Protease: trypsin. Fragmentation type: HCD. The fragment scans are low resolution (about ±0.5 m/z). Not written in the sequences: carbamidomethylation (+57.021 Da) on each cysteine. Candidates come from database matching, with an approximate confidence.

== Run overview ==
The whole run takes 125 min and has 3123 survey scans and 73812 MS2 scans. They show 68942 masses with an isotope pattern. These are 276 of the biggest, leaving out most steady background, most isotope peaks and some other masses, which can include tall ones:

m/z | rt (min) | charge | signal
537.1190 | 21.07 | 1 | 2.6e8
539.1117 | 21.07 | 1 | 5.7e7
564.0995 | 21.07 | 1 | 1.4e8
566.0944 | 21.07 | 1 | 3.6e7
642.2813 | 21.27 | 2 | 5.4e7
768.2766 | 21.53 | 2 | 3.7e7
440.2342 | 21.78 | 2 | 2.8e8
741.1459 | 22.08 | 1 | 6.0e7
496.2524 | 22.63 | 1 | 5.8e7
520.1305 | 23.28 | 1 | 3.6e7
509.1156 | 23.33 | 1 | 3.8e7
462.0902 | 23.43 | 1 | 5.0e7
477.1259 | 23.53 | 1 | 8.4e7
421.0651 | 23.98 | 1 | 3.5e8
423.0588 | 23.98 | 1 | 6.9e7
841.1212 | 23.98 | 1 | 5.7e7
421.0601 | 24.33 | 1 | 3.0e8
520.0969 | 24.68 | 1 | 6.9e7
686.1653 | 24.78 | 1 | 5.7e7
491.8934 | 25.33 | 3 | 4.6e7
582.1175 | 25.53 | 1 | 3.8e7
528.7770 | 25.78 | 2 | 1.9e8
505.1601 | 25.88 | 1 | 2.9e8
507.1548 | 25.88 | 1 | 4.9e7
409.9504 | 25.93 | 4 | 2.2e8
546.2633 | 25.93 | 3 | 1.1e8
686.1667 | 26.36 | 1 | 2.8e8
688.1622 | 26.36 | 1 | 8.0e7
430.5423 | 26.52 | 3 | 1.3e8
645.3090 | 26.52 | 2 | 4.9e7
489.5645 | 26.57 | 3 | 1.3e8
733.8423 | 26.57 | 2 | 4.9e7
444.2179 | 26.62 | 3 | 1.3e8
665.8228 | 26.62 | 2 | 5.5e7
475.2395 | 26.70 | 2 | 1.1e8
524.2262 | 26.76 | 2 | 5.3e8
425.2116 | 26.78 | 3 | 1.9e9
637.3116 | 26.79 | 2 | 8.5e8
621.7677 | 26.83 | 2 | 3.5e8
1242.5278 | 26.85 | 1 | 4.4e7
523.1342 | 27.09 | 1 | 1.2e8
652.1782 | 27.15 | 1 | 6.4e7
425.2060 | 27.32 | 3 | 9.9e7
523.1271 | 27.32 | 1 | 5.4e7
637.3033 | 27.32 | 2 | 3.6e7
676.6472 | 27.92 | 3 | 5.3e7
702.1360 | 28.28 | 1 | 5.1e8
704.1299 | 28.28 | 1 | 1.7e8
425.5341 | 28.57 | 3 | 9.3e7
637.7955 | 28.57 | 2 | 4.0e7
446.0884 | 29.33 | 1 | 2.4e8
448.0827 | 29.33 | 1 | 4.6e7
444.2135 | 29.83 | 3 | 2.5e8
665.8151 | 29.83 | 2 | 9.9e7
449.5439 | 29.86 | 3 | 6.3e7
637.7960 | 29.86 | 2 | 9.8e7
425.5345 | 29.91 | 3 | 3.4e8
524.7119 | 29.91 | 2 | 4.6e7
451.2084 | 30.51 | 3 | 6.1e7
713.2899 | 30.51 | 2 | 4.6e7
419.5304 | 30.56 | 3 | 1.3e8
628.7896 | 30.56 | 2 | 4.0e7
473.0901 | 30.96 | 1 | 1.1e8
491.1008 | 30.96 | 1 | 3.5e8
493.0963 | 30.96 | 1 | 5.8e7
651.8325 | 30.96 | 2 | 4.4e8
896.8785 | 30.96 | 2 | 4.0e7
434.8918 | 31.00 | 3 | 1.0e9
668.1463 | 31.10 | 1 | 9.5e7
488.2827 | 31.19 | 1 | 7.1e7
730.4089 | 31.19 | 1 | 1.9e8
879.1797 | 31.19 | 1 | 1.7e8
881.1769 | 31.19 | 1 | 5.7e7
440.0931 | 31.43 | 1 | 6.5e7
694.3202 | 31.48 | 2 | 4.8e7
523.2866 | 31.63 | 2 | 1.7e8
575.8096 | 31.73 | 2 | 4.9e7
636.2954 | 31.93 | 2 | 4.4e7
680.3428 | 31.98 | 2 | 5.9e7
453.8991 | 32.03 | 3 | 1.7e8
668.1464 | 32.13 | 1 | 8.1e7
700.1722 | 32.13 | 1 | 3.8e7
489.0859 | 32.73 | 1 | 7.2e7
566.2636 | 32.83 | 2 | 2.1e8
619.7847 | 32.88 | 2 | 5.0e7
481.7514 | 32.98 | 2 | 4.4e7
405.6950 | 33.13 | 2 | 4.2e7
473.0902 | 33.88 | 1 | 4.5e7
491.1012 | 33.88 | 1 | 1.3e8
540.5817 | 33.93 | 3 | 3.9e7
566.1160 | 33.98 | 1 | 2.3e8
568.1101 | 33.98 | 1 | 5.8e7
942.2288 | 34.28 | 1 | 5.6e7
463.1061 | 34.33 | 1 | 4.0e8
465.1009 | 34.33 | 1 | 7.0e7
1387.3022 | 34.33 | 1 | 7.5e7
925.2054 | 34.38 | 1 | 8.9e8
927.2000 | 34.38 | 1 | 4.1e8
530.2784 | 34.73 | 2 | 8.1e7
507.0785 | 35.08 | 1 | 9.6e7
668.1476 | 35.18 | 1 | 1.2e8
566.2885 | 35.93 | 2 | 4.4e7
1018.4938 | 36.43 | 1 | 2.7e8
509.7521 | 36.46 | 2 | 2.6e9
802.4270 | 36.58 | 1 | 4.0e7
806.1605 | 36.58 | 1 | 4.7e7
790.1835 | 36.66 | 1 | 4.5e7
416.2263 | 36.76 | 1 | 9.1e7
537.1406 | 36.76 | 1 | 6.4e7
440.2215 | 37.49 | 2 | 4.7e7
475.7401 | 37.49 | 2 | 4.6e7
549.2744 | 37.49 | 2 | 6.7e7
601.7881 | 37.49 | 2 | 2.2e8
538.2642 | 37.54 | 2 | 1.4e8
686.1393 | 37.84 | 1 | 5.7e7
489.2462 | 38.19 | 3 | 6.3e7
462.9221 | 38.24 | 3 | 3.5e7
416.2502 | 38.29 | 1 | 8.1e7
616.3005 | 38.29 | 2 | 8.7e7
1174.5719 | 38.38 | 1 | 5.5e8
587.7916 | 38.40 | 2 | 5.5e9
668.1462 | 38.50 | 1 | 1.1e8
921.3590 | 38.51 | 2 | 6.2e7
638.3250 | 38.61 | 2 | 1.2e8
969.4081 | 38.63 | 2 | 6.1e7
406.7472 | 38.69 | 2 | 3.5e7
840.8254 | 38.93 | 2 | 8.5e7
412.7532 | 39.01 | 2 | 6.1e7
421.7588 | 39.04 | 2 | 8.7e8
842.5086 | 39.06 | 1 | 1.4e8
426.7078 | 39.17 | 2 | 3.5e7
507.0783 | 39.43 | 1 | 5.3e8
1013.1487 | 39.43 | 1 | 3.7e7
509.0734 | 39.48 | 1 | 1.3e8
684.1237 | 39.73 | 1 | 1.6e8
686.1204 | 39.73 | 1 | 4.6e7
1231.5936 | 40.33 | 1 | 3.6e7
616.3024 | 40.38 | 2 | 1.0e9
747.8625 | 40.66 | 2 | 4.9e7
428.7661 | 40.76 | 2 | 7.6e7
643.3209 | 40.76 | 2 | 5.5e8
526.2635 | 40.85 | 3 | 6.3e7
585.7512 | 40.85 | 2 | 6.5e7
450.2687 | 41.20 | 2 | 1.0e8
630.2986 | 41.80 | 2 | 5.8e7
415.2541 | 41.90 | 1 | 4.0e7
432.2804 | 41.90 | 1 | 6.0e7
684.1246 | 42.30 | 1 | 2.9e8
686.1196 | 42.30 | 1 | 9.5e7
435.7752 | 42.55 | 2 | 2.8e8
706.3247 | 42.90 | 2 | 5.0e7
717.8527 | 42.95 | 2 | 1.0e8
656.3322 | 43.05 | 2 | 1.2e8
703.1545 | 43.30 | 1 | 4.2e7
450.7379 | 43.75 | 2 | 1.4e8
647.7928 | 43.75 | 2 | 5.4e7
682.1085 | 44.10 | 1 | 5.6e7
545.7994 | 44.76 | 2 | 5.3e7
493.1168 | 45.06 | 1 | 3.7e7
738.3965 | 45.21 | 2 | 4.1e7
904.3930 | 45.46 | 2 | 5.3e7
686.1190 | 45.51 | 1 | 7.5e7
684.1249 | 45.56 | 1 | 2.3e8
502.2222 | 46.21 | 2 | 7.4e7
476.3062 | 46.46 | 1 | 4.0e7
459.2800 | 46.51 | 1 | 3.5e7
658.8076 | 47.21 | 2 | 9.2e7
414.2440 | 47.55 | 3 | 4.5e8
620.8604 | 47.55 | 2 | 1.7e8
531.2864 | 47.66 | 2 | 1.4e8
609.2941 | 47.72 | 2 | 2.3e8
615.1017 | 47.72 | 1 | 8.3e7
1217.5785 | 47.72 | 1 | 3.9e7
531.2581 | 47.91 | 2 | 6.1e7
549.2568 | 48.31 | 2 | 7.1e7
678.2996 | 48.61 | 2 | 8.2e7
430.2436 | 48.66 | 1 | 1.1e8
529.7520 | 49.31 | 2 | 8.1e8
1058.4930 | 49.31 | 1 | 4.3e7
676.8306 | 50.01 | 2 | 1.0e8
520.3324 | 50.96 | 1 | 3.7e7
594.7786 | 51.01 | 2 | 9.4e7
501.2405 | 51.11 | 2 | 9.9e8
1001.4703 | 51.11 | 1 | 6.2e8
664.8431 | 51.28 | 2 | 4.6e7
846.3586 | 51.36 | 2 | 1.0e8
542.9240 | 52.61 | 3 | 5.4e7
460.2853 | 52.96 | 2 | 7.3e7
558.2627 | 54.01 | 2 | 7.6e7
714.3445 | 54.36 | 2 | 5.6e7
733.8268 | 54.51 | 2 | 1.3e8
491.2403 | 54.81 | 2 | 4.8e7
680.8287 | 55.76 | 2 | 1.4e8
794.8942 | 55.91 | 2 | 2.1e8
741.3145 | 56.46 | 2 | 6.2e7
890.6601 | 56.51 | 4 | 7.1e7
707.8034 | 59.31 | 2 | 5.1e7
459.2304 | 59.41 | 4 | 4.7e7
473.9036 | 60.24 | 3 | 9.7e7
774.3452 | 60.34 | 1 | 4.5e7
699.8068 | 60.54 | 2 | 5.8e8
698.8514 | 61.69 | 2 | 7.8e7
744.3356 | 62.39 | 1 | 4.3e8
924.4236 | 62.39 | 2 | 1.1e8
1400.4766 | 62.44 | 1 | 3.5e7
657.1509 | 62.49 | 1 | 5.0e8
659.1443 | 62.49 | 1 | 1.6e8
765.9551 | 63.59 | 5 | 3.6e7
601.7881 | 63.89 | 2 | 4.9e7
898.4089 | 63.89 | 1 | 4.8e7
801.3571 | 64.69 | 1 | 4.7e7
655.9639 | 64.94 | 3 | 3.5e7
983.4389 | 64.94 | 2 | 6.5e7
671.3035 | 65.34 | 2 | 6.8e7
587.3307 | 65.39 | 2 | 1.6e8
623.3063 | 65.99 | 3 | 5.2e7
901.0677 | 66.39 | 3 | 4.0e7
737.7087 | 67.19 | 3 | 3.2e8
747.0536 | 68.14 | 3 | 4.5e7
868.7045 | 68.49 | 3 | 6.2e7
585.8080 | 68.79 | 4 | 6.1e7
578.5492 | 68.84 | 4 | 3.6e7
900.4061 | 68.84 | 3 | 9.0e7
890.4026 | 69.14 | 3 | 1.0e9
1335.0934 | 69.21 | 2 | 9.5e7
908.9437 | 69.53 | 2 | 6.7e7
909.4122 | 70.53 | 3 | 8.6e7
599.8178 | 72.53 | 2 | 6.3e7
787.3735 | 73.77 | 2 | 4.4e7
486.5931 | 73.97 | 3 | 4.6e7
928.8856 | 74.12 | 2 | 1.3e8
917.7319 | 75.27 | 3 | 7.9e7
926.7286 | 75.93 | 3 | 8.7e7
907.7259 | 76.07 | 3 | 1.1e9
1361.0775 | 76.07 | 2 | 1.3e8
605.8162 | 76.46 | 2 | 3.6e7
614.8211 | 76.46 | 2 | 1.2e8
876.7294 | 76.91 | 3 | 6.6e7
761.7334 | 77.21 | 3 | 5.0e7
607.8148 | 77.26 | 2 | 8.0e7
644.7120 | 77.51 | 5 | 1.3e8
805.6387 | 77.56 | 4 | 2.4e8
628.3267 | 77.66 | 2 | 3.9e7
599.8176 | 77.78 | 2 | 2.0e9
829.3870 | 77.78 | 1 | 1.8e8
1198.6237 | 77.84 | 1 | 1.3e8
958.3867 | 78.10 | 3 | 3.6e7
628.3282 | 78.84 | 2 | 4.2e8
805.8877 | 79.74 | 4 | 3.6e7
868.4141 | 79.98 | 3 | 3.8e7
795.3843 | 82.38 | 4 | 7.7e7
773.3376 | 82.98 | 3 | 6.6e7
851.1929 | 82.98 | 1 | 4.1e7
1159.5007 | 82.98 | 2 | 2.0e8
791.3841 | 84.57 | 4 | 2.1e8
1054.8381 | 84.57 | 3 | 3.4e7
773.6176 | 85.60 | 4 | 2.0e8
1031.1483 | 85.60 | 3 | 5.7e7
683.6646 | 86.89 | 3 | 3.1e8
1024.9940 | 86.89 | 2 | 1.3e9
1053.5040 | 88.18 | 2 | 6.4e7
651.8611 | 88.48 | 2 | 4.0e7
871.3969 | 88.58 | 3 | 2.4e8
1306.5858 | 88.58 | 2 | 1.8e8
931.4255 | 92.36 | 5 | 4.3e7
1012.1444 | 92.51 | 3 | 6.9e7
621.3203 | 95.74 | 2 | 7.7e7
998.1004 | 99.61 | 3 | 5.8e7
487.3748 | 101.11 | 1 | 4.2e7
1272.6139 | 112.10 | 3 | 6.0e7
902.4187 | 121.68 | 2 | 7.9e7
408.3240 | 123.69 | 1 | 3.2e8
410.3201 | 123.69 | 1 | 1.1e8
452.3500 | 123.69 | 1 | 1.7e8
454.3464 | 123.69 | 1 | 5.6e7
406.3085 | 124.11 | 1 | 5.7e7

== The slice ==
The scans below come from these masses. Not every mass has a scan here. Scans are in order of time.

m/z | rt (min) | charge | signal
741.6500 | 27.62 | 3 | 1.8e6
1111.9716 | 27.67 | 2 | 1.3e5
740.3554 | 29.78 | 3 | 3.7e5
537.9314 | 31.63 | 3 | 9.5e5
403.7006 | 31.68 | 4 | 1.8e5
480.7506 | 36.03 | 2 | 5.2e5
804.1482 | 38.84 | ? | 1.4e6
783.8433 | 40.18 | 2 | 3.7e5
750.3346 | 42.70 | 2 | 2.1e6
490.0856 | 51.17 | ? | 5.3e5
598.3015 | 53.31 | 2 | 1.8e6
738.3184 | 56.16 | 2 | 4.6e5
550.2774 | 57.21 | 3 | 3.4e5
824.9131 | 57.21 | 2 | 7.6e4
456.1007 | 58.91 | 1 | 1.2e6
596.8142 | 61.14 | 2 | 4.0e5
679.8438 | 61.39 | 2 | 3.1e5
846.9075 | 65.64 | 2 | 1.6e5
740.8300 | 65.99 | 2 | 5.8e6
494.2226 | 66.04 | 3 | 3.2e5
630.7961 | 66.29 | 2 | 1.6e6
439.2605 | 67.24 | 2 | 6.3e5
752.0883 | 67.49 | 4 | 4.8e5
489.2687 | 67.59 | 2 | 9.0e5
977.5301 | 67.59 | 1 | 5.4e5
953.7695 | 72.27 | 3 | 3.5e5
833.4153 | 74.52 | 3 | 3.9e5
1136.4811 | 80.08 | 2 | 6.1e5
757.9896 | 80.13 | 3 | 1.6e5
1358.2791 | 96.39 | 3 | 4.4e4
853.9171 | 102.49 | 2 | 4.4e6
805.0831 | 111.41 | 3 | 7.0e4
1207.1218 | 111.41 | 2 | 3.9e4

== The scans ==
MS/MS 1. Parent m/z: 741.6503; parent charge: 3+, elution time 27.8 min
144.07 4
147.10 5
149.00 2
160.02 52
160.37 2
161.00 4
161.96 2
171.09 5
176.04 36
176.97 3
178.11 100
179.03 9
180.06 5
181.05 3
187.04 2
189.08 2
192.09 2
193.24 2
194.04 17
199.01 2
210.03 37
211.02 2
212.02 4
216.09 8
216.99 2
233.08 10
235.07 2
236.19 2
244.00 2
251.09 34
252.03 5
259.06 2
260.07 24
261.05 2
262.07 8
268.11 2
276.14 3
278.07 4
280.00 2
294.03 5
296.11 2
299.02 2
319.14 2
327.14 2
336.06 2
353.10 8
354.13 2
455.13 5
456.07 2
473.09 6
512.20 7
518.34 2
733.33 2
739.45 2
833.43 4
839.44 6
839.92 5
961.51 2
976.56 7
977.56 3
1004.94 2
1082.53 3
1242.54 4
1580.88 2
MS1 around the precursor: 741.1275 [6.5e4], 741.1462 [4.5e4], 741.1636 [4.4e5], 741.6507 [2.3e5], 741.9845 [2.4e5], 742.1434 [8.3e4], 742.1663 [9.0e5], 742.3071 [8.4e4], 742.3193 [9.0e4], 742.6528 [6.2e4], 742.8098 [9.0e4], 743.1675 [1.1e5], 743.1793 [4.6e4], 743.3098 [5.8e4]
Fragment annotation: [(147.10, "y1 +K"), (276.14, "y2 +E"), (518.34, "y4 +EL"), (260.07, "y4++"), (833.43, "y7 +GEE"), (961.51, "y8 +K"), (839.44, "y14++"), (216.09, "b2 +SQ"), (199.01, "b2-NH3")]
Putative peptide: SQSENPSECQDKGEEELEK
Probability: 90%

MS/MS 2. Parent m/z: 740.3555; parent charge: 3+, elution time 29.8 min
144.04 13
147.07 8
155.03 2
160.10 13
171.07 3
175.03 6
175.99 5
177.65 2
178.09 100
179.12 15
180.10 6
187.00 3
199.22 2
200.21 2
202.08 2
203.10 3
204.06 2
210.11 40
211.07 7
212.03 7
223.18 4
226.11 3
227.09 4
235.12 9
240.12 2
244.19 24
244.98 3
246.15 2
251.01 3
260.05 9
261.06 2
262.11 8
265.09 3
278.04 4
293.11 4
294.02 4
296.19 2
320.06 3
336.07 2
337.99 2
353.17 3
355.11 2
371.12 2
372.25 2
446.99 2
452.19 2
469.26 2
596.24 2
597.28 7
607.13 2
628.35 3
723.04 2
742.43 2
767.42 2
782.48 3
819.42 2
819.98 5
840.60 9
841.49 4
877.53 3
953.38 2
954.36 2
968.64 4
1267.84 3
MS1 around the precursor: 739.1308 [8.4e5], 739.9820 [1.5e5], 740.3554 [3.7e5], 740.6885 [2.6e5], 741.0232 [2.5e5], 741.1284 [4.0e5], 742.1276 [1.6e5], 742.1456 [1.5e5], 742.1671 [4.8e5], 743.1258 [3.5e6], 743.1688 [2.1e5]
Fragment annotation: [(244.19, "y2 +PK"), (628.35, "y6"), (840.60, "y8 +PD"), (968.64, "y9 +K"), (1267.84, "y12 +GLE"), (742.43, "y14++ +SE"), (819.42, "y16++ +GP"), (175.03, "b2 +SS"), (147.07, "y1 or a2"), (841.49, "y8 isotope")]
Putative peptide: SSYEDGPSEGLEKPDGQAKPK
Probability: 99%

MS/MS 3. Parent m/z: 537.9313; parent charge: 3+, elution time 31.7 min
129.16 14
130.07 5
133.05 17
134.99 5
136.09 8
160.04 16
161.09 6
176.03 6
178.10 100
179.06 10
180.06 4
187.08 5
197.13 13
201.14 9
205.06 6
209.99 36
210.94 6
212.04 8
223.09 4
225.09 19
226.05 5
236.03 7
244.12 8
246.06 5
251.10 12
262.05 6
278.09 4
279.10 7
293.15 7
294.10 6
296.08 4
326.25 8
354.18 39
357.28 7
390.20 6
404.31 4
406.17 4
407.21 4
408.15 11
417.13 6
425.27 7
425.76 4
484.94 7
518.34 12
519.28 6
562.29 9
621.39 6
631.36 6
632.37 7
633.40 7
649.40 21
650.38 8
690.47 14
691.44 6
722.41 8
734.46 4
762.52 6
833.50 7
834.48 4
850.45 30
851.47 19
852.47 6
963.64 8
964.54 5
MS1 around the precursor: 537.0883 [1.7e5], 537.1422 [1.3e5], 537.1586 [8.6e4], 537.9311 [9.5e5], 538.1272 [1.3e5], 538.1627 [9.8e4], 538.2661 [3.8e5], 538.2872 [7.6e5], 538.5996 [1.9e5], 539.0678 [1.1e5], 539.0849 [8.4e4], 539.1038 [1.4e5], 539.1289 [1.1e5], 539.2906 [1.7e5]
Fragment annotation: [(404.31, "y3 +TRK"), (518.34, "y4 +N"), (633.40, "y5 +D"), (690.47, "y6 +G"), (850.45, "y7 +C"), (425.76, "y7++"), (963.64, "y8 +L"), (244.12, "b2 +KD"), (407.21, "b3 +Y"), (649.40, "b5 +EL"), (762.52, "b6 +L"), (129.16, "y1-H2O"), (390.20, "b3-NH3"), (631.36, "b5-H2O"), (632.37, "b5-NH3"), (621.39, "a5"), (136.09, "imm(Y)"), (650.38, "b5 isotope"), (691.44, "y6 isotope"), (851.47, "y7 isotope"), (964.54, "y8 isotope")]
Putative peptide: KDYELLCGDNTRK
Probability: 85%
Other possibilities: another sequence or form [15%]

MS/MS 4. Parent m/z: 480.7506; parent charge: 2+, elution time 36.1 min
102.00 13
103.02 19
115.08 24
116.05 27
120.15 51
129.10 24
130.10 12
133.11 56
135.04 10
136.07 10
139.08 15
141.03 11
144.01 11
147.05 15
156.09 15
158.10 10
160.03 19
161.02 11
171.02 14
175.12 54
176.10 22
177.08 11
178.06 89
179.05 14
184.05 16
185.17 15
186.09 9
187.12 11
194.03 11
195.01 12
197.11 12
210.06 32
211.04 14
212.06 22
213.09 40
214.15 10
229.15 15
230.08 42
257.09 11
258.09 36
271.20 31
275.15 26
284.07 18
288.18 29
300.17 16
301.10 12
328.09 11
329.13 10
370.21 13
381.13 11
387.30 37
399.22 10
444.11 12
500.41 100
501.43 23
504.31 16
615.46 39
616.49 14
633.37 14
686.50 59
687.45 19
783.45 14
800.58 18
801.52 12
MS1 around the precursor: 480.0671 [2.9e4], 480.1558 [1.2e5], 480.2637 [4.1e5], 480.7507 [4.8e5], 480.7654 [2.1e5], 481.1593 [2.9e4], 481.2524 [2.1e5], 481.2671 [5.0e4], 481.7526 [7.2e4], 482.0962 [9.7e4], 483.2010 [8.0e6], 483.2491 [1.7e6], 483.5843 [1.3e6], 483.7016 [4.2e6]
Fragment annotation: [(175.12, "y1 +R"), (288.18, "y2 +I"), (387.30, "y3 +V"), (500.41, "y4 +I"), (615.46, "y5 +D"), (686.50, "y6 +A"), (800.58, "y7 +N"), (275.15, "b2 +CN"), (158.10, "y1-NH3"), (271.20, "y2-NH3"), (783.45, "y7-NH3"), (257.09, "b2-H2O"), (258.09, "b2-NH3"), (328.09, "b3-H2O"), (133.11, "a1"), (501.43, "y4 isotope"), (616.49, "y5 isotope"), (687.45, "y6 isotope"), (801.52, "y7 isotope")]
Putative peptide: CNADIVIR
Probability: 99%

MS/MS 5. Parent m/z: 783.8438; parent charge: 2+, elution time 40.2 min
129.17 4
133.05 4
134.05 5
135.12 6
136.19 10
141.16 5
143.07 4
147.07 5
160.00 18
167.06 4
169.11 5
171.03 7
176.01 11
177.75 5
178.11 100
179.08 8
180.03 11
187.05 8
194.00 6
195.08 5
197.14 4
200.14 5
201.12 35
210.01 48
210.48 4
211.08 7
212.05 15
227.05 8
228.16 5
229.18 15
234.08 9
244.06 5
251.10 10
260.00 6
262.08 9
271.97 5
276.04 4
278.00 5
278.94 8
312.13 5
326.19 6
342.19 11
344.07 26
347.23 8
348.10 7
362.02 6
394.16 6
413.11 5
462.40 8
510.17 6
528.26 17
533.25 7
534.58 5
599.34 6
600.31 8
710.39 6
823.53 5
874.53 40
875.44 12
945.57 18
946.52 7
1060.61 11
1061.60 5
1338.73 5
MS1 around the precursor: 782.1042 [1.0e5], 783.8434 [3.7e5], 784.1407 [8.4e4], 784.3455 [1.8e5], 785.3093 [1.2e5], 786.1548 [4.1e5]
Fragment annotation: [(147.07, "y1 +K"), (234.08, "y2 +S"), (347.23, "y3 +L"), (462.40, "y4 +D"), (533.25, "y5 +A"), (874.53, "y8 +PED"), (945.57, "y9 +A"), (1060.61, "y10 +D"), (1338.73, "y12 +DY"), (229.18, "b2 +VE"), (344.07, "b3 +D"), (129.17, "y1-H2O"), (326.19, "b3-H2O"), (201.12, "a2"), (136.19, "imm(Y)"), (875.44, "y8 isotope"), (946.52, "y9 isotope"), (1061.60, "y10 isotope")]
Putative peptide: VEDYDAPEDADLSK
Probability: 99%

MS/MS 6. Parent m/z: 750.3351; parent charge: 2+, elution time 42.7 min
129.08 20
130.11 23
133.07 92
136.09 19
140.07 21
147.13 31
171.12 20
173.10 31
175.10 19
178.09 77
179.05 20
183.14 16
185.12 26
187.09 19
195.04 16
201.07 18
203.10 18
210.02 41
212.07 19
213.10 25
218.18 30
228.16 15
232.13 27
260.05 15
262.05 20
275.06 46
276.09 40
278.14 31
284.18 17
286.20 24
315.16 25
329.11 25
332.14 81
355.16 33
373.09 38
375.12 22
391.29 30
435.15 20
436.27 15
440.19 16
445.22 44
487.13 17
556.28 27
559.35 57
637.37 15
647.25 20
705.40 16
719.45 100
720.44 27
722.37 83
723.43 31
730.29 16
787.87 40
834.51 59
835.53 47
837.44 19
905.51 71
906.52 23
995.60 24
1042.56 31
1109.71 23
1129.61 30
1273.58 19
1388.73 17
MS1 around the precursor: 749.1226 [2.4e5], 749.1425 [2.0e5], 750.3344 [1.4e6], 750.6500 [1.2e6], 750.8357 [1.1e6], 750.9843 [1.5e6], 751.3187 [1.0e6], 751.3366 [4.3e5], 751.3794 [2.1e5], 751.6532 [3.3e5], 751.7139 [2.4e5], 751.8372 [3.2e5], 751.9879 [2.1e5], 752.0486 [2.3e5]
Fragment annotation: [(147.13, "y1 +K"), (218.18, "y2 +A"), (332.14, "y3 +N"), (445.22, "y4 +I"), (559.35, "y5 +N"), (722.37, "y6 +Y"), (835.53, "y7 +L"), (995.60, "y8 +C"), (391.29, "b3 +ETC"), (129.08, "y1-H2O"), (130.11, "y1-NH3"), (201.07, "y2-NH3"), (315.16, "y3-NH3"), (705.40, "y6-NH3"), (213.10, "b2-H2O"), (373.09, "b3-H2O"), (487.13, "b4-H2O"), (647.25, "b5-H2O"), (203.10, "a2"), (136.09, "imm(Y)"), (723.43, "y6 isotope")]
Putative peptide: ETCNCLYNINAK
Probability: 99%

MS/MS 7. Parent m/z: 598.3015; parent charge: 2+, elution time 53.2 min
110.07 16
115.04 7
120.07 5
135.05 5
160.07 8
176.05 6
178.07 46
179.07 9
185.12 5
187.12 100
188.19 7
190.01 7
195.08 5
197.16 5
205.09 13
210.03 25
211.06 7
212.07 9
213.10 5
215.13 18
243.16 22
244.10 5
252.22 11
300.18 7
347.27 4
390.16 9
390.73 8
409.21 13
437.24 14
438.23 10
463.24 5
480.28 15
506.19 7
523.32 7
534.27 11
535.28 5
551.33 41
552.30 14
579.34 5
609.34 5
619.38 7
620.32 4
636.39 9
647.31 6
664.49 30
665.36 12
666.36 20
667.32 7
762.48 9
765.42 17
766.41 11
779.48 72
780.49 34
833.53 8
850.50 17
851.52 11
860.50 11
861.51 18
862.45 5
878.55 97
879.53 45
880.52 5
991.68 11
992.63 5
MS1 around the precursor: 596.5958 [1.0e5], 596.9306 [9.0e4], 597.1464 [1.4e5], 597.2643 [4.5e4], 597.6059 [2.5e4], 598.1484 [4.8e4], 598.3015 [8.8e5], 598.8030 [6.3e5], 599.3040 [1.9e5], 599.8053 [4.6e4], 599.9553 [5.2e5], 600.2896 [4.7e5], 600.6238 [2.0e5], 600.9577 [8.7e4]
Fragment annotation: no ion series assigned
Putative peptide: unidentified

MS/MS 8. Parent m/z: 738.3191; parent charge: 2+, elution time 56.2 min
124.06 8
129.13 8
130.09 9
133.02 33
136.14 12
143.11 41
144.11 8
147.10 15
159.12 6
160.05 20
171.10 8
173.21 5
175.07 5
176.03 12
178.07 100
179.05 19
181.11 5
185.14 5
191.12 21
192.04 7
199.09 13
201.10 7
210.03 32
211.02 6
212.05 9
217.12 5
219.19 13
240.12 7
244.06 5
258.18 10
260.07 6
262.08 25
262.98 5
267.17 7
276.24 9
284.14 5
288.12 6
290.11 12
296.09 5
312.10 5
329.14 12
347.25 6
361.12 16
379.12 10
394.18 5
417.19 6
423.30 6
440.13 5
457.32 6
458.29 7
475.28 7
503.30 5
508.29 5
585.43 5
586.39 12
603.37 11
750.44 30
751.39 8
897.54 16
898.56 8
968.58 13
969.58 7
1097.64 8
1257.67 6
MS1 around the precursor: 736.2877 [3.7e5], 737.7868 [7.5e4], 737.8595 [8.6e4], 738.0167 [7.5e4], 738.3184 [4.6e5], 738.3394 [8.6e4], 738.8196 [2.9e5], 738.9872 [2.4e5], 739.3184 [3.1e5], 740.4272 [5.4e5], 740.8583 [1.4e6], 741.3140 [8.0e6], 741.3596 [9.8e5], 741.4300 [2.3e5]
Fragment annotation: [(147.10, "y1 +K"), (347.25, "y3 +EA"), (475.28, "y4 +Q"), (603.37, "y5 +Q"), (750.44, "y6 +F"), (897.54, "y7 +F"), (968.58, "y8 +A"), (1097.64, "y9 +E"), (1257.67, "y10 +C"), (219.19, "b2 +SM"), (379.12, "b3 +C"), (508.29, "b4 +E"), (129.13, "y1-H2O"), (130.09, "y1-NH3"), (329.14, "y3-H2O"), (457.32, "y4-H2O"), (458.29, "y4-NH3"), (585.43, "y5-H2O"), (586.39, "y5-NH3"), (201.10, "b2-H2O"), (361.12, "b3-H2O"), (191.12, "a2"), (751.39, "y6 isotope"), (898.56, "y7 isotope"), (969.58, "y8 isotope")]
Putative peptide: SMCEAFFQQEAK
Probability: 98%

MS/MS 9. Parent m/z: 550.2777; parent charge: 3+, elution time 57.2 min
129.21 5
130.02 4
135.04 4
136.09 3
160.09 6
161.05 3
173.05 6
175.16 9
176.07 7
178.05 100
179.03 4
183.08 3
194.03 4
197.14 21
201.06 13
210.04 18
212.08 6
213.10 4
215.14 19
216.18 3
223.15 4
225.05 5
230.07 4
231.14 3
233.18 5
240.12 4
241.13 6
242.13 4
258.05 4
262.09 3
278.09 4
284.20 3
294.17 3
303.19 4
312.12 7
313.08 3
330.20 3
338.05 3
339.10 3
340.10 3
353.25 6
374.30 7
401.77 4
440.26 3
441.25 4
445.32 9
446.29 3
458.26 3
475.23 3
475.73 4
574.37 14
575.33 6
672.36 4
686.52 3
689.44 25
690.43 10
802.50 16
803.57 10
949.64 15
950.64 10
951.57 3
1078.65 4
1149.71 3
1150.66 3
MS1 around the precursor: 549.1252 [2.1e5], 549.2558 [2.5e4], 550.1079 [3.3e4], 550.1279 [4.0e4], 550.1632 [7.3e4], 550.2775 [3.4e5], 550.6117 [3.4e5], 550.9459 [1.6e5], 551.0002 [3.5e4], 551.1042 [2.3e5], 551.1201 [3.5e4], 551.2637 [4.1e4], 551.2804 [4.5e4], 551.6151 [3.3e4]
Fragment annotation: [(175.16, "y1 +R"), (303.19, "y2 +K"), (374.30, "y3 +A"), (445.32, "y4 +A"), (223.15, "y4++"), (574.37, "y5 +E"), (689.44, "y6 +D"), (802.50, "y7 +L"), (401.77, "y7++"), (949.64, "y8 +F"), (475.23, "y8++"), (1078.65, "y9 +E"), (1149.71, "y10 +A"), (353.25, "b3-H2O"), (215.14, "a2"), (446.29, "y4 isotope"), (690.43, "y6 isotope"), (803.57, "y7 isotope"), (950.64, "y8 isotope")]
Putative peptide: EIQEAEFLDEAAKR
Probability: 98%

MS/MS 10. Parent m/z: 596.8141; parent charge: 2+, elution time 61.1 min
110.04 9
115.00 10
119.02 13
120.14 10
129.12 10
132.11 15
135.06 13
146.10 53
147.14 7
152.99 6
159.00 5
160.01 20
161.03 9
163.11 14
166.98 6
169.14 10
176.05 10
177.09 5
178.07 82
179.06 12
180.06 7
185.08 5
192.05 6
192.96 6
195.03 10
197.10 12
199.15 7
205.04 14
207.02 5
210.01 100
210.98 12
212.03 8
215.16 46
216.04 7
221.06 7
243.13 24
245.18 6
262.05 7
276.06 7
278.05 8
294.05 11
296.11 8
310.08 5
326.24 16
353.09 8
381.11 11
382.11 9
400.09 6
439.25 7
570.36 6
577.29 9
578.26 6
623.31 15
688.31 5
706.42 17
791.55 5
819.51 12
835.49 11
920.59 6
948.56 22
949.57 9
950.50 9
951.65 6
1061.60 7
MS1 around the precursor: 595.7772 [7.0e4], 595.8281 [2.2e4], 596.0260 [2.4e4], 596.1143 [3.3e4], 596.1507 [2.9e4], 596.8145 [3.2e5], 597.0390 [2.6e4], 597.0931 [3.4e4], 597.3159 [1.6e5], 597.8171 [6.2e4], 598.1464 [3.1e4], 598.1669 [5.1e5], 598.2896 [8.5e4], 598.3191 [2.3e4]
Fragment annotation: [(132.11, "y1 +L"), (245.18, "y2 +L"), (570.36, "y5 +PVE"), (950.50, "y9"), (243.13, "b2 +LE"), (623.31, "b6"), (819.51, "b8 +PV"), (948.56, "b9 +E"), (296.11, "b3-H2O"), (215.16, "a2"), (110.04, "imm(H)"), (949.57, "b9 isotope"), (951.65, "y9 isotope")]
Putative peptide: LEAGDHPVELL
Probability: 98%

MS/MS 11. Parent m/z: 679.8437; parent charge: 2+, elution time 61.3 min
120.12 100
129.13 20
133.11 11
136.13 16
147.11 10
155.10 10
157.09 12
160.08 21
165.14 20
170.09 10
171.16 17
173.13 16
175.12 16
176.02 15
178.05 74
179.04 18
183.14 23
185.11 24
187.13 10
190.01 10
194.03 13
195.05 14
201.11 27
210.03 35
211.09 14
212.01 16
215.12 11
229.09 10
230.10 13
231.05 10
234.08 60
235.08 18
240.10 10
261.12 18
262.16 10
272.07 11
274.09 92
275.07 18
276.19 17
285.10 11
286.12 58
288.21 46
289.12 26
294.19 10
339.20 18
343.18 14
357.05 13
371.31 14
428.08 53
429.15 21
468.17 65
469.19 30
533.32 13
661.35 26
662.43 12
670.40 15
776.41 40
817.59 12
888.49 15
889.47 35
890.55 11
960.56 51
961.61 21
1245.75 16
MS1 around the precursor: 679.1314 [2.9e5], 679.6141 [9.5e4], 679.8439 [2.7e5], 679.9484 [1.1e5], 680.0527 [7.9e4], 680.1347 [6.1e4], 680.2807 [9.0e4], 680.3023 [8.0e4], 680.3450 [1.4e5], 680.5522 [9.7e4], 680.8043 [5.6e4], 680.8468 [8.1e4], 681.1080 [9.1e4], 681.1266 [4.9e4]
Fragment annotation: [(175.12, "y1 +R"), (288.21, "y2 +L"), (661.35, "y5 +EED"), (776.41, "y6 +D"), (889.47, "y7 +L"), (960.56, "y8 +A"), (1245.75, "y11 +GDI"), (171.16, "b2 +LG"), (286.12, "b3 +D"), (157.09, "y1-H2O"), (371.31, "a4"), (662.43, "y5 isotope"), (890.55, "y7 isotope"), (961.61, "y8 isotope")]
Putative peptide: LGDIALDEEDLR
Probability: 99%

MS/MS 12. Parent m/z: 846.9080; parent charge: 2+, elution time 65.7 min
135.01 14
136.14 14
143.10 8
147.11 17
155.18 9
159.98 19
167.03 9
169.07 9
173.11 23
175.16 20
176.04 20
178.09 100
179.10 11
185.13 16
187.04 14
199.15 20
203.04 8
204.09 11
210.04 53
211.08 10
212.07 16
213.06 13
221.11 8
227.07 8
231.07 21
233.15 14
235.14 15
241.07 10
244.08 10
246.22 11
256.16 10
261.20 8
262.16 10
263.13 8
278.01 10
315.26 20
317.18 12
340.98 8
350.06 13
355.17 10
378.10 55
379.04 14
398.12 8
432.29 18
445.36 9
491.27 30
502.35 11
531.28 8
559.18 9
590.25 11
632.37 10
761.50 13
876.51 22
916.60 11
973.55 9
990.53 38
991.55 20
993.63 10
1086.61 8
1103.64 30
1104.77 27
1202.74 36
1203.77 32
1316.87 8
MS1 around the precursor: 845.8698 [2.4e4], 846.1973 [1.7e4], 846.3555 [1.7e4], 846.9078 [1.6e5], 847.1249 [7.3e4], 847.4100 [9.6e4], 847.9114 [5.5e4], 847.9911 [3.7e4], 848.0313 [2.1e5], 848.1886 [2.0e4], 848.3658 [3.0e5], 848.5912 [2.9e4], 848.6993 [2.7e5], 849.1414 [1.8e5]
Fragment annotation: [(175.16, "y1 +R"), (432.29, "y3 +QE"), (531.28, "y4 +V"), (632.37, "y5 +T"), (761.50, "y6 +E"), (876.51, "y7 +D"), (990.53, "y8 +N"), (1103.64, "y9 +L"), (1202.74, "y10 +V"), (231.07, "b2 +DD"), (378.10, "b3 +F"), (491.27, "b4 +I"), (590.25, "b5 +V"), (1086.61, "y9-NH3"), (203.04, "a2"), (379.04, "b3 isotope"), (991.55, "y8 isotope"), (1203.77, "y10 isotope")]
Putative peptide: DDFIVLNDETVQER
Probability: 99%

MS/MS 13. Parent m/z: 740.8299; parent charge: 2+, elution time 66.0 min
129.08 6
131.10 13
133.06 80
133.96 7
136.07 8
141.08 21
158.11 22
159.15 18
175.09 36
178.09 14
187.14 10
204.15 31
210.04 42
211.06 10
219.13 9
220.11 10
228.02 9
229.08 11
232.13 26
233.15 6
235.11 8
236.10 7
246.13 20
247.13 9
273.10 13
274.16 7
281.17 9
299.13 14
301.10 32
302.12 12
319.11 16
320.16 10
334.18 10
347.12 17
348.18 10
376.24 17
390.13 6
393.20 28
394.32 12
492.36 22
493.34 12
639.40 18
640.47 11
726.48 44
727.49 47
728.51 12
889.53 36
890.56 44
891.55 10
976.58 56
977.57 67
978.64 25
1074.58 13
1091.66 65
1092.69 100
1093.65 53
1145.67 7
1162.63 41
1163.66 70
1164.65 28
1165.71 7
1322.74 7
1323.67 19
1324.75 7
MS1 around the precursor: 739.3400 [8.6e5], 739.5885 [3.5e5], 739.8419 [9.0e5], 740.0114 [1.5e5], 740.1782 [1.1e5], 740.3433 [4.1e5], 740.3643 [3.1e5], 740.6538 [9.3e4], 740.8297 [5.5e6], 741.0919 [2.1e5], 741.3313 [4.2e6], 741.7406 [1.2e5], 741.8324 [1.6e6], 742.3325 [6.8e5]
Fragment annotation: [(175.09, "y1 +R"), (246.13, "y2 +A"), (393.20, "y3 +F"), (492.36, "y4 +V"), (639.40, "y5 +F"), (726.48, "y6 +S"), (889.53, "y7 +Y"), (976.58, "y8 +S"), (1091.66, "y9 +D"), (1162.63, "y10 +A"), (1322.74, "y11 +C"), (159.15, "b2 +GT"), (319.11, "b3 +C"), (390.13, "b4 +A"), (158.11, "y1-NH3"), (376.24, "y3-NH3"), (1074.58, "y9-NH3"), (1145.67, "y10-NH3"), (141.08, "b2-H2O"), (301.10, "b3-H2O"), (131.10, "a2"), (136.07, "imm(Y)")]
Putative peptide: GTCADSYSFVFAR
Probability: 99%

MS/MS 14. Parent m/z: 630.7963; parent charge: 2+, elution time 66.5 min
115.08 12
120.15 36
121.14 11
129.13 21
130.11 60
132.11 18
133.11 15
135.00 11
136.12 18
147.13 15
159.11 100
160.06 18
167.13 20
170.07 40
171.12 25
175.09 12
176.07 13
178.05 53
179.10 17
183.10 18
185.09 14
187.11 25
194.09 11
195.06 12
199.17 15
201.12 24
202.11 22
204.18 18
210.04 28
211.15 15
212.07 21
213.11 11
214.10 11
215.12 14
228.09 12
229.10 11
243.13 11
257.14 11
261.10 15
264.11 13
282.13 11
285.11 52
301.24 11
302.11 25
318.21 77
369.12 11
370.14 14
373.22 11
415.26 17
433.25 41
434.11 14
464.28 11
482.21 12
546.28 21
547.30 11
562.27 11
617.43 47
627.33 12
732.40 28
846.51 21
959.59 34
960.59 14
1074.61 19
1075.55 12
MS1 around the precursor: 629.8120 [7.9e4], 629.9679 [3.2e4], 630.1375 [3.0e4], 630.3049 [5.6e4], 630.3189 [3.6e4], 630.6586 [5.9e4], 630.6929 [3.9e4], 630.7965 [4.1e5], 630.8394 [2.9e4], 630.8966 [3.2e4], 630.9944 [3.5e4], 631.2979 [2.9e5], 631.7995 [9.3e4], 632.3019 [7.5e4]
Fragment annotation: [(147.13, "y1 +K"), (204.18, "y2 +G"), (261.10, "y3 +G"), (318.21, "y4 +G"), (433.25, "y5 +D"), (546.28, "y6 +L"), (617.43, "y7 +A"), (732.40, "y8 +D"), (846.51, "y9 +N"), (959.59, "y10 +L"), (1074.61, "y11 +D"), (302.11, "b2 +WD"), (415.26, "b3 +L"), (129.13, "y1-H2O"), (130.11, "y1-NH3"), (187.11, "y2-NH3"), (243.13, "y3-H2O"), (301.24, "y4-NH3"), (627.33, "b5-NH3"), (434.11, "y5 isotope"), (960.59, "y10 isotope"), (1075.55, "y11 isotope")]
Putative peptide: WDLNDALDGGGK
Probability: 99%

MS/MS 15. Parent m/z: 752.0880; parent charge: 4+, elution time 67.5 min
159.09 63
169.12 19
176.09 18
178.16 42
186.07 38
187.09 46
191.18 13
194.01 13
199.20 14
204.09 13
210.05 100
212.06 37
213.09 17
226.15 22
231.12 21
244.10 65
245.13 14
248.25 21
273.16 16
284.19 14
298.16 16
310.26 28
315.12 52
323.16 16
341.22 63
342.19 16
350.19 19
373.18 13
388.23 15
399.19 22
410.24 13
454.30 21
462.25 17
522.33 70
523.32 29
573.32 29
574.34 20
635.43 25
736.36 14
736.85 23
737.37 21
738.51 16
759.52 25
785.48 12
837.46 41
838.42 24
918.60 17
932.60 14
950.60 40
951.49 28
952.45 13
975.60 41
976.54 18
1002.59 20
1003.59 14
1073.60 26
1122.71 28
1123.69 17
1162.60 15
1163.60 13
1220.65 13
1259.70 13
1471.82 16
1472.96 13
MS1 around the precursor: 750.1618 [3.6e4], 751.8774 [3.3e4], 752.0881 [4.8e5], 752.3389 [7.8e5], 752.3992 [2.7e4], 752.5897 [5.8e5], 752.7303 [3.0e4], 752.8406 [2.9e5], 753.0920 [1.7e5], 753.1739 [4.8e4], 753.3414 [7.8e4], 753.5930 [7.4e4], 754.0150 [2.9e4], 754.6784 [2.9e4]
Fragment annotation: [(310.26, "y2 +KY"), (522.33, "y4 +PD"), (635.43, "y5 +L"), (918.60, "y8 +PAD"), (975.60, "y9 +G"), (1122.71, "y10 +F"), (1259.70, "y11 +H"), (1471.82, "y13 +PN[+0.9840]"), (736.36, "y13++"), (187.09, "b2 +AD"), (315.12, "b3 +Q"), (462.25, "b4 +F"), (169.12, "b2-H2O"), (298.16, "b3-NH3"), (159.09, "imm(W)"), (523.32, "y4 isotope"), (976.54, "y9 isotope"), (1123.69, "y10 isotope"), (1472.96, "y13 isotope")]
Putative peptide: ADQFANEWGQSGKDPN[+0.9840]HFGPADLPDKY
Probability: 85%
Other possibilities: another sequence or form [15%]

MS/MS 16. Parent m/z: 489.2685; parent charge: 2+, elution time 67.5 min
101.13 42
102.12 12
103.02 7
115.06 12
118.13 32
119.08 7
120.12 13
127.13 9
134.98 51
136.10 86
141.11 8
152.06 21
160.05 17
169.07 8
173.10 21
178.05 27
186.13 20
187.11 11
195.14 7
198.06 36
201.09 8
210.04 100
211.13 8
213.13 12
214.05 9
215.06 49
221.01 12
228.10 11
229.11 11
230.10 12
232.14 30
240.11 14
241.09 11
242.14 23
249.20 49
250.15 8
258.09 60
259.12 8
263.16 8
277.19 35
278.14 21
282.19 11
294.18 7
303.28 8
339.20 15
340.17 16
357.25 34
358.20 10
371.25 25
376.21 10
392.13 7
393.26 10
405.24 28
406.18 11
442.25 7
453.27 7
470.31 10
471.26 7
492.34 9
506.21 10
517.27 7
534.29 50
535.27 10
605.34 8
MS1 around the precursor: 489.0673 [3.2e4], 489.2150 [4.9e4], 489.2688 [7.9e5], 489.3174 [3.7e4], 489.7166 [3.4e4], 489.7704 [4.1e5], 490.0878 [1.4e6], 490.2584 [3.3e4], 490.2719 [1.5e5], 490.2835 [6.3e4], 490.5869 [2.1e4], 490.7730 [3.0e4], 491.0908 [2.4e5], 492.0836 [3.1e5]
Fragment annotation: [(118.13, "y1 +V"), (232.14, "y2 +N"), (277.19, "b2 +YL"), (405.24, "b3 +Q"), (534.29, "b4 +E"), (517.27, "b4-NH3"), (249.20, "a2"), (535.27, "b4 isotope")]
Putative peptide: YLQEVINV
Probability: 98%

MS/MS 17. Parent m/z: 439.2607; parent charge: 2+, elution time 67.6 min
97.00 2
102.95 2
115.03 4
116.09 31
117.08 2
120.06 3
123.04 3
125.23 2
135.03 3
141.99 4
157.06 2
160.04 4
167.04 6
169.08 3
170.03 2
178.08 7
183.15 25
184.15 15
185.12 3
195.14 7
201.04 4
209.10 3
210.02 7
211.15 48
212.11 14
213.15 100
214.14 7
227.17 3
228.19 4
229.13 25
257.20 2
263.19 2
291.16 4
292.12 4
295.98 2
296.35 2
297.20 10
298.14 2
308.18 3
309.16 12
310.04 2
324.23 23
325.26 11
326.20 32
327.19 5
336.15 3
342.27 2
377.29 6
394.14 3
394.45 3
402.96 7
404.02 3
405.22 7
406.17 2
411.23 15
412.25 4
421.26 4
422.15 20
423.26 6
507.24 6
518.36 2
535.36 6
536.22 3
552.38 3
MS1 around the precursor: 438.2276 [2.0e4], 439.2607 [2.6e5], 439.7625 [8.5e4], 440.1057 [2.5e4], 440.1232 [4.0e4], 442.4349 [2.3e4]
Fragment annotation: [(116.09, "y1 +P"), (213.15, "y2 +P"), (229.13, "b2 +NN"), (195.14, "y2-H2O"), (211.15, "b2-H2O"), (309.16, "b3-NH3"), (422.15, "b4-NH3"), (535.36, "b5-NH3"), (411.23, "a4"), (326.20, "y3 or b3"), (423.26, "b4-NH3 isotope")]
Putative peptide: NNPLILPP
Probability: 99%

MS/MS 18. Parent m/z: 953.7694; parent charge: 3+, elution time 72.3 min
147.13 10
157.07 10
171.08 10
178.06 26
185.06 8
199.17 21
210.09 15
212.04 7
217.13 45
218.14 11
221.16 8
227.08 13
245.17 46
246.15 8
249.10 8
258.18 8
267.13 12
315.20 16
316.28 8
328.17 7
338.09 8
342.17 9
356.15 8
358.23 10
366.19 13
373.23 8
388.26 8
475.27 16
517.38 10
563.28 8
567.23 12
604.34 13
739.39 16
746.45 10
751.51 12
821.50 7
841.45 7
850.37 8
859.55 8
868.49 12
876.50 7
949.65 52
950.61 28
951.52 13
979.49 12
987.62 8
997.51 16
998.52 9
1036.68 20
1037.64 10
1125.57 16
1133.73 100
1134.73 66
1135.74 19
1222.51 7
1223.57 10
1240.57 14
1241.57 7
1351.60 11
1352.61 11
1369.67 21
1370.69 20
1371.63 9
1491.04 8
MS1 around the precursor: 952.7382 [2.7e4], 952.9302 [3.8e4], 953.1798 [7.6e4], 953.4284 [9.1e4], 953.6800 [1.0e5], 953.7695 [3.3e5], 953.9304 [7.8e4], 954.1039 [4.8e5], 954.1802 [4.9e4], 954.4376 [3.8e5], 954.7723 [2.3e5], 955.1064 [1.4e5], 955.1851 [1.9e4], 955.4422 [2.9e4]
Fragment annotation: [(147.13, "y1 +K"), (388.26, "y3 +LQ"), (517.38, "y4 +E"), (604.34, "y5 +S"), (751.51, "y6 +F"), (949.65, "y8 +PT"), (475.27, "y8++"), (1036.68, "y9 +S"), (1133.73, "y10 +P"), (1491.04, "y13 +PFL"), (267.13, "b2 +EH"), (366.19, "b3 +V"), (739.39, "b8"), (868.49, "b9 +E"), (997.51, "b10 +E"), (1125.57, "b11 +Q"), (563.28, "b11++"), (1240.57, "b12 +D"), (1369.67, "b13 +E"), (258.18, "y2-NH3"), (987.62, "y17-H2O++"), (249.10, "b2-H2O"), (850.37, "b9-H2O"), (979.49, "b10-H2O"), (1222.51, "b12-H2O"), (1223.57, "b12-NH3"), (1351.60, "b13-H2O"), (1352.61, "b13-NH3"), (567.23, "b6 or y10++"), (950.61, "y8 isotope"), (998.52, "b10 isotope"), (1037.64, "y9 isotope"), (1134.73, "y10 isotope"), (1241.57, "b12 isotope"), (1370.69, "b13 isotope")]
Putative peptide: EHVGGSGDEEQDEPFLPSPTFSELQK
Probability: 99%

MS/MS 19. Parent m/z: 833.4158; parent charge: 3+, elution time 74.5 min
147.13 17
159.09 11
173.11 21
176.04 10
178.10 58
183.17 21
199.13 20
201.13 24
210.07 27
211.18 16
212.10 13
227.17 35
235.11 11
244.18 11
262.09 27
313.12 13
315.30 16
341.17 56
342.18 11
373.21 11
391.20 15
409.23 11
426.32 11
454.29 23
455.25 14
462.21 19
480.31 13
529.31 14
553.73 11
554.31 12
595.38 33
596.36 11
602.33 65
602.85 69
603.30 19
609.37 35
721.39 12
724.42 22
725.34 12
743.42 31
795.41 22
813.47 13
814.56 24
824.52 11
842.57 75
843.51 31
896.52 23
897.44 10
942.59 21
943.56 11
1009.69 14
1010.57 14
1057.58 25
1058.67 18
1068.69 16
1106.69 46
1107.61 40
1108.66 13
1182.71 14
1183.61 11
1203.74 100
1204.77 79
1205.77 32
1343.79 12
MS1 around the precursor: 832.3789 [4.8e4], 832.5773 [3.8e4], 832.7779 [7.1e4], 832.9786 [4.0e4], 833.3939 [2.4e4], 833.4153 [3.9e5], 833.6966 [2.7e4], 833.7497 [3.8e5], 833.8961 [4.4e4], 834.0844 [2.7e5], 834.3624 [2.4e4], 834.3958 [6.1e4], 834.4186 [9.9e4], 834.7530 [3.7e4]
Fragment annotation: [(147.13, "y1 +K"), (262.09, "y2 +D"), (391.20, "y3 +E"), (462.21, "y4 +A"), (609.37, "y5 +F"), (724.42, "y6 +D"), (795.41, "y7 +A"), (896.52, "y8 +T"), (1009.69, "y9 +L"), (1106.69, "y10 +P"), (1203.74, "y11 +P"), (602.33, "y11++"), (201.13, "b2 +AE"), (743.42, "b7"), (842.57, "b8 +V"), (1068.69, "b10 +PE"), (1182.71, "b11 +N"), (244.18, "y2-H2O"), (183.17, "b2-H2O"), (824.52, "b8-H2O"), (173.11, "a2"), (814.56, "a8"), (725.34, "y6 isotope"), (843.51, "b8 isotope"), (897.44, "y8 isotope"), (1107.61, "y10 isotope"), (1183.61, "b11 isotope"), (1204.77, "y11 isotope")]
Putative peptide: AEIDKDAVPENLPPLTADFAEDK
Probability: 99%

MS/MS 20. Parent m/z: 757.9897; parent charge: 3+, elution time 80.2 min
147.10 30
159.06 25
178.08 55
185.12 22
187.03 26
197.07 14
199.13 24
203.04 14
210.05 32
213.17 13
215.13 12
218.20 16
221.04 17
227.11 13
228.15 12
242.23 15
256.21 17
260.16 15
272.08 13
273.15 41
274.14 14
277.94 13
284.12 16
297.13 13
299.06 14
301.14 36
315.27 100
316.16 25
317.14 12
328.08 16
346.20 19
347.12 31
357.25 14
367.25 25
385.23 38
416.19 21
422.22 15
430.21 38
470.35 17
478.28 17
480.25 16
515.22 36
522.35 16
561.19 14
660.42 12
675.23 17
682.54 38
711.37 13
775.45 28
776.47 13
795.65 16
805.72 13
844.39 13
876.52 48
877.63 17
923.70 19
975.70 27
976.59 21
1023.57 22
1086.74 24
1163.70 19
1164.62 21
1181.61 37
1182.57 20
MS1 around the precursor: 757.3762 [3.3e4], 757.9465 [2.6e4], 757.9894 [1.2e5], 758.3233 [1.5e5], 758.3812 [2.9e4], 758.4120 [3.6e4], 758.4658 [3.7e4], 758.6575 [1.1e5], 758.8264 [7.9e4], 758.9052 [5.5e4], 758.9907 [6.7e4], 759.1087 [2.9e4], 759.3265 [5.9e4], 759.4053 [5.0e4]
Fragment annotation: [(147.10, "y1 +K"), (218.20, "y2 +A"), (315.27, "y3 +P"), (430.21, "y4 +D"), (660.42, "y6 +TE"), (775.45, "y7 +D"), (876.52, "y8 +T"), (1023.57, "y9 +F"), (1181.61, "y11 +GT"), (301.14, "b2 +NW"), (416.19, "b3 +D"), (515.22, "b4 +V"), (675.23, "b5 +C"), (284.12, "b2-NH3"), (844.39, "b7-NH3"), (273.15, "a2"), (159.06, "imm(W)"), (776.47, "y7 isotope"), (877.63, "y8 isotope"), (1182.57, "y11 isotope")]
Putative peptide: NWDVCADMVGTFTDTEDPAK
Probability: 99%

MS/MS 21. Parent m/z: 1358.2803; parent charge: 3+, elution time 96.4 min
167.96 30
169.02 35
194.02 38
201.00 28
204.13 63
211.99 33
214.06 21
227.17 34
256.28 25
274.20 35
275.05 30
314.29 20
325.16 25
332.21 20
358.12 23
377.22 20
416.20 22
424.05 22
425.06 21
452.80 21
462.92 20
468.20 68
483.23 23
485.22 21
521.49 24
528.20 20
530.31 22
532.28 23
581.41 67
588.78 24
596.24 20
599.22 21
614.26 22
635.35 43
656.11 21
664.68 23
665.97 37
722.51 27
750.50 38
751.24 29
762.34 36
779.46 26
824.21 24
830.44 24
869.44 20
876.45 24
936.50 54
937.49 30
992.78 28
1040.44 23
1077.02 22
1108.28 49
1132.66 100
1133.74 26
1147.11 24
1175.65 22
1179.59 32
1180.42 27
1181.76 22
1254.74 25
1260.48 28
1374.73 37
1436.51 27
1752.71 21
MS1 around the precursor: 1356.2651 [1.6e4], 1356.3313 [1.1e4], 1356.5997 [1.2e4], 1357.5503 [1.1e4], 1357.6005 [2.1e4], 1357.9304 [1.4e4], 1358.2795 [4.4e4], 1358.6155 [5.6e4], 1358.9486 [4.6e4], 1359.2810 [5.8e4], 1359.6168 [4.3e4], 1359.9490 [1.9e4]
Fragment annotation: [(635.35, "y4"), (750.50, "y5 +D"), (936.50, "y7 +SV"), (1132.66, "y9 +PV"), (1374.73, "y11 +NQ"), (358.12, "b3 +EEV"), (762.34, "b6 +LQY"), (1179.59, "b9 +CQE"), (581.41, "b5-H2O"), (1175.65, "b19-H2O++"), (937.49, "y7 isotope"), (1133.74, "y9 isotope"), (1180.42, "b9 isotope")]
Putative peptide: EEVLQYCQEMYPELQITNVMEANQPVSVDNWCR
Probability: 90%

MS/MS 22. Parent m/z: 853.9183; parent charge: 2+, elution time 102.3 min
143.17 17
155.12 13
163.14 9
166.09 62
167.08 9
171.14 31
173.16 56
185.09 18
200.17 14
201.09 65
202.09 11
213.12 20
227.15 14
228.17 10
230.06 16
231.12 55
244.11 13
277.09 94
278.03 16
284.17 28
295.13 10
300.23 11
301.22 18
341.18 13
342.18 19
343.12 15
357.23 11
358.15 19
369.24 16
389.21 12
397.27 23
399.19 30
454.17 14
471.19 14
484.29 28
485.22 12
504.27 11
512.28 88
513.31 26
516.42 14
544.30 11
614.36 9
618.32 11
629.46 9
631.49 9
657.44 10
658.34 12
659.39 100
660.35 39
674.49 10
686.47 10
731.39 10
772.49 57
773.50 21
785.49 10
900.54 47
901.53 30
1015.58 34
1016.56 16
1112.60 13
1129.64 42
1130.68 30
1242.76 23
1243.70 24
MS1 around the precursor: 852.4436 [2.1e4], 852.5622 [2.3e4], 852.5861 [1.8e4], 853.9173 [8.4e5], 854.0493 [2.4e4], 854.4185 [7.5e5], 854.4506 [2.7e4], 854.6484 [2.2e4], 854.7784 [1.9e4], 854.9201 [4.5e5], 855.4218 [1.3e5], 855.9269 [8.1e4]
Fragment annotation: [(166.09, "y1 +F"), (295.13, "y2 +E"), (213.12, "b2 +DP"), (342.18, "b3 +E"), (399.19, "b4 +G"), (512.28, "b5 +L"), (659.39, "b6 +F"), (772.49, "b7 +L"), (900.54, "b8 +Q"), (1015.58, "b9 +D"), (1129.64, "b10 +N"), (1242.76, "b11 +I"), (1112.60, "b10-NH3"), (185.09, "a2"), (484.29, "a5"), (513.31, "b5 isotope"), (660.35, "b6 isotope"), (773.50, "b7 isotope"), (901.53, "b8 isotope"), (1016.56, "b9 isotope"), (1130.68, "b10 isotope")]
Putative peptide: DPEGLFLQDNIVAEF
Probability: 99%

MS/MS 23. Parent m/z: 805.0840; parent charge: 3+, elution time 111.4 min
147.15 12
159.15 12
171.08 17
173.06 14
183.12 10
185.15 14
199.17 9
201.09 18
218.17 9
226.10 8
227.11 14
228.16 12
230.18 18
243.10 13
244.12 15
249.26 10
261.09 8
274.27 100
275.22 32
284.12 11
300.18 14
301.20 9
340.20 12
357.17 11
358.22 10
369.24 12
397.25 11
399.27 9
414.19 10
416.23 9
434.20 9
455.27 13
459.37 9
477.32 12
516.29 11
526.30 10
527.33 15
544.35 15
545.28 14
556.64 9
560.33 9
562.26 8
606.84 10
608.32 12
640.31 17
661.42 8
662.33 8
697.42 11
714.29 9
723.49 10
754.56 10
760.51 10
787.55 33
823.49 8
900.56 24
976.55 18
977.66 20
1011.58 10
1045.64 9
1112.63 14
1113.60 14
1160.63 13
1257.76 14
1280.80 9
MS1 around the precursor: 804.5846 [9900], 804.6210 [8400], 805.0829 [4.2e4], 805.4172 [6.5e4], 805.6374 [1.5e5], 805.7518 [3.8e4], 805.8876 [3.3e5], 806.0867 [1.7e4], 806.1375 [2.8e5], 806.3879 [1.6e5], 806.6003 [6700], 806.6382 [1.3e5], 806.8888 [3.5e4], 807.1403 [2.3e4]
Fragment annotation: [(147.15, "y1 +K"), (434.20, "y4 +GTE"), (562.26, "y5 +Q"), (661.42, "y6 +V"), (760.51, "y7 +V"), (976.55, "y9 +SE"), (1160.63, "y11 +AL"), (274.27, "b3 +EGS"), (1011.58, "b10"), (416.23, "y4-H2O"), (544.35, "y5-H2O"), (159.15, "a2")]
Putative peptide: EGSPLEDVALLEALSEVVQGTEK
Probability: 99%

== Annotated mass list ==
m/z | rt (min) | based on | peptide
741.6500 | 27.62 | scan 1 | SQSENPSECQDKGEEELEK
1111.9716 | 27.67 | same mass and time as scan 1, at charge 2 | SQSENPSECQDKGEEELEK
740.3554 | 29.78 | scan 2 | SSYEDGPSEGLEKPDGQAKPK
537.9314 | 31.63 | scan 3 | KDYELLCGDNTRK
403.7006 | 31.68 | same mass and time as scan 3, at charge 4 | KDYELLCGDNTRK
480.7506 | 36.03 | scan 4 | CNADIVIR
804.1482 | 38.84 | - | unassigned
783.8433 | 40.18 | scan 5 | VEDYDAPEDADLSK
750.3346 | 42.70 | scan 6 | ETCNCLYNINAK
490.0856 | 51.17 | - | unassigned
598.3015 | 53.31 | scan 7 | unassigned
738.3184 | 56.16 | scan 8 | SMCEAFFQQEAK
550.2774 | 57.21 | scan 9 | EIQEAEFLDEAAKR
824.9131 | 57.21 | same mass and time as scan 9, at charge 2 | EIQEAEFLDEAAKR
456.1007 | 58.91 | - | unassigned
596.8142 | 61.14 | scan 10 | LEAGDHPVELL
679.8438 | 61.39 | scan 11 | LGDIALDEEDLR
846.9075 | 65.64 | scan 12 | DDFIVLNDETVQER
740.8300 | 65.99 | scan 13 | GTCADSYSFVFAR
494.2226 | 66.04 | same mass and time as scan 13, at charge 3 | GTCADSYSFVFAR
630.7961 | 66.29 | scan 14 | WDLNDALDGGGK
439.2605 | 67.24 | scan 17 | NNPLILPP
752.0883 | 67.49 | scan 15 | ADQFANEWGQSGKDPN[+0.9840]HFGPADLPDKY
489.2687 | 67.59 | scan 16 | YLQEVINV
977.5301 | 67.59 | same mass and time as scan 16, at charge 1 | YLQEVINV
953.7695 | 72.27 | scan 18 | EHVGGSGDEEQDEPFLPSPTFSELQK
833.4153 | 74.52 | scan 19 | AEIDKDAVPENLPPLTADFAEDK
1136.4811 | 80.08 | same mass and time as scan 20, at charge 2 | NWDVCADMVGTFTDTEDPAK
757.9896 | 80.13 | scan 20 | NWDVCADMVGTFTDTEDPAK
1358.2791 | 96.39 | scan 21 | EEVLQYCQEMYPELQITNVMEANQPVSVDNWCR
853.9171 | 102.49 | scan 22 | DPEGLFLQDNIVAEF
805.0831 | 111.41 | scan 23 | EGSPLEDVALLEALSEVVQGTEK
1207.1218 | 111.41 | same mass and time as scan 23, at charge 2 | EGSPLEDVALLEALSEVVQGTEK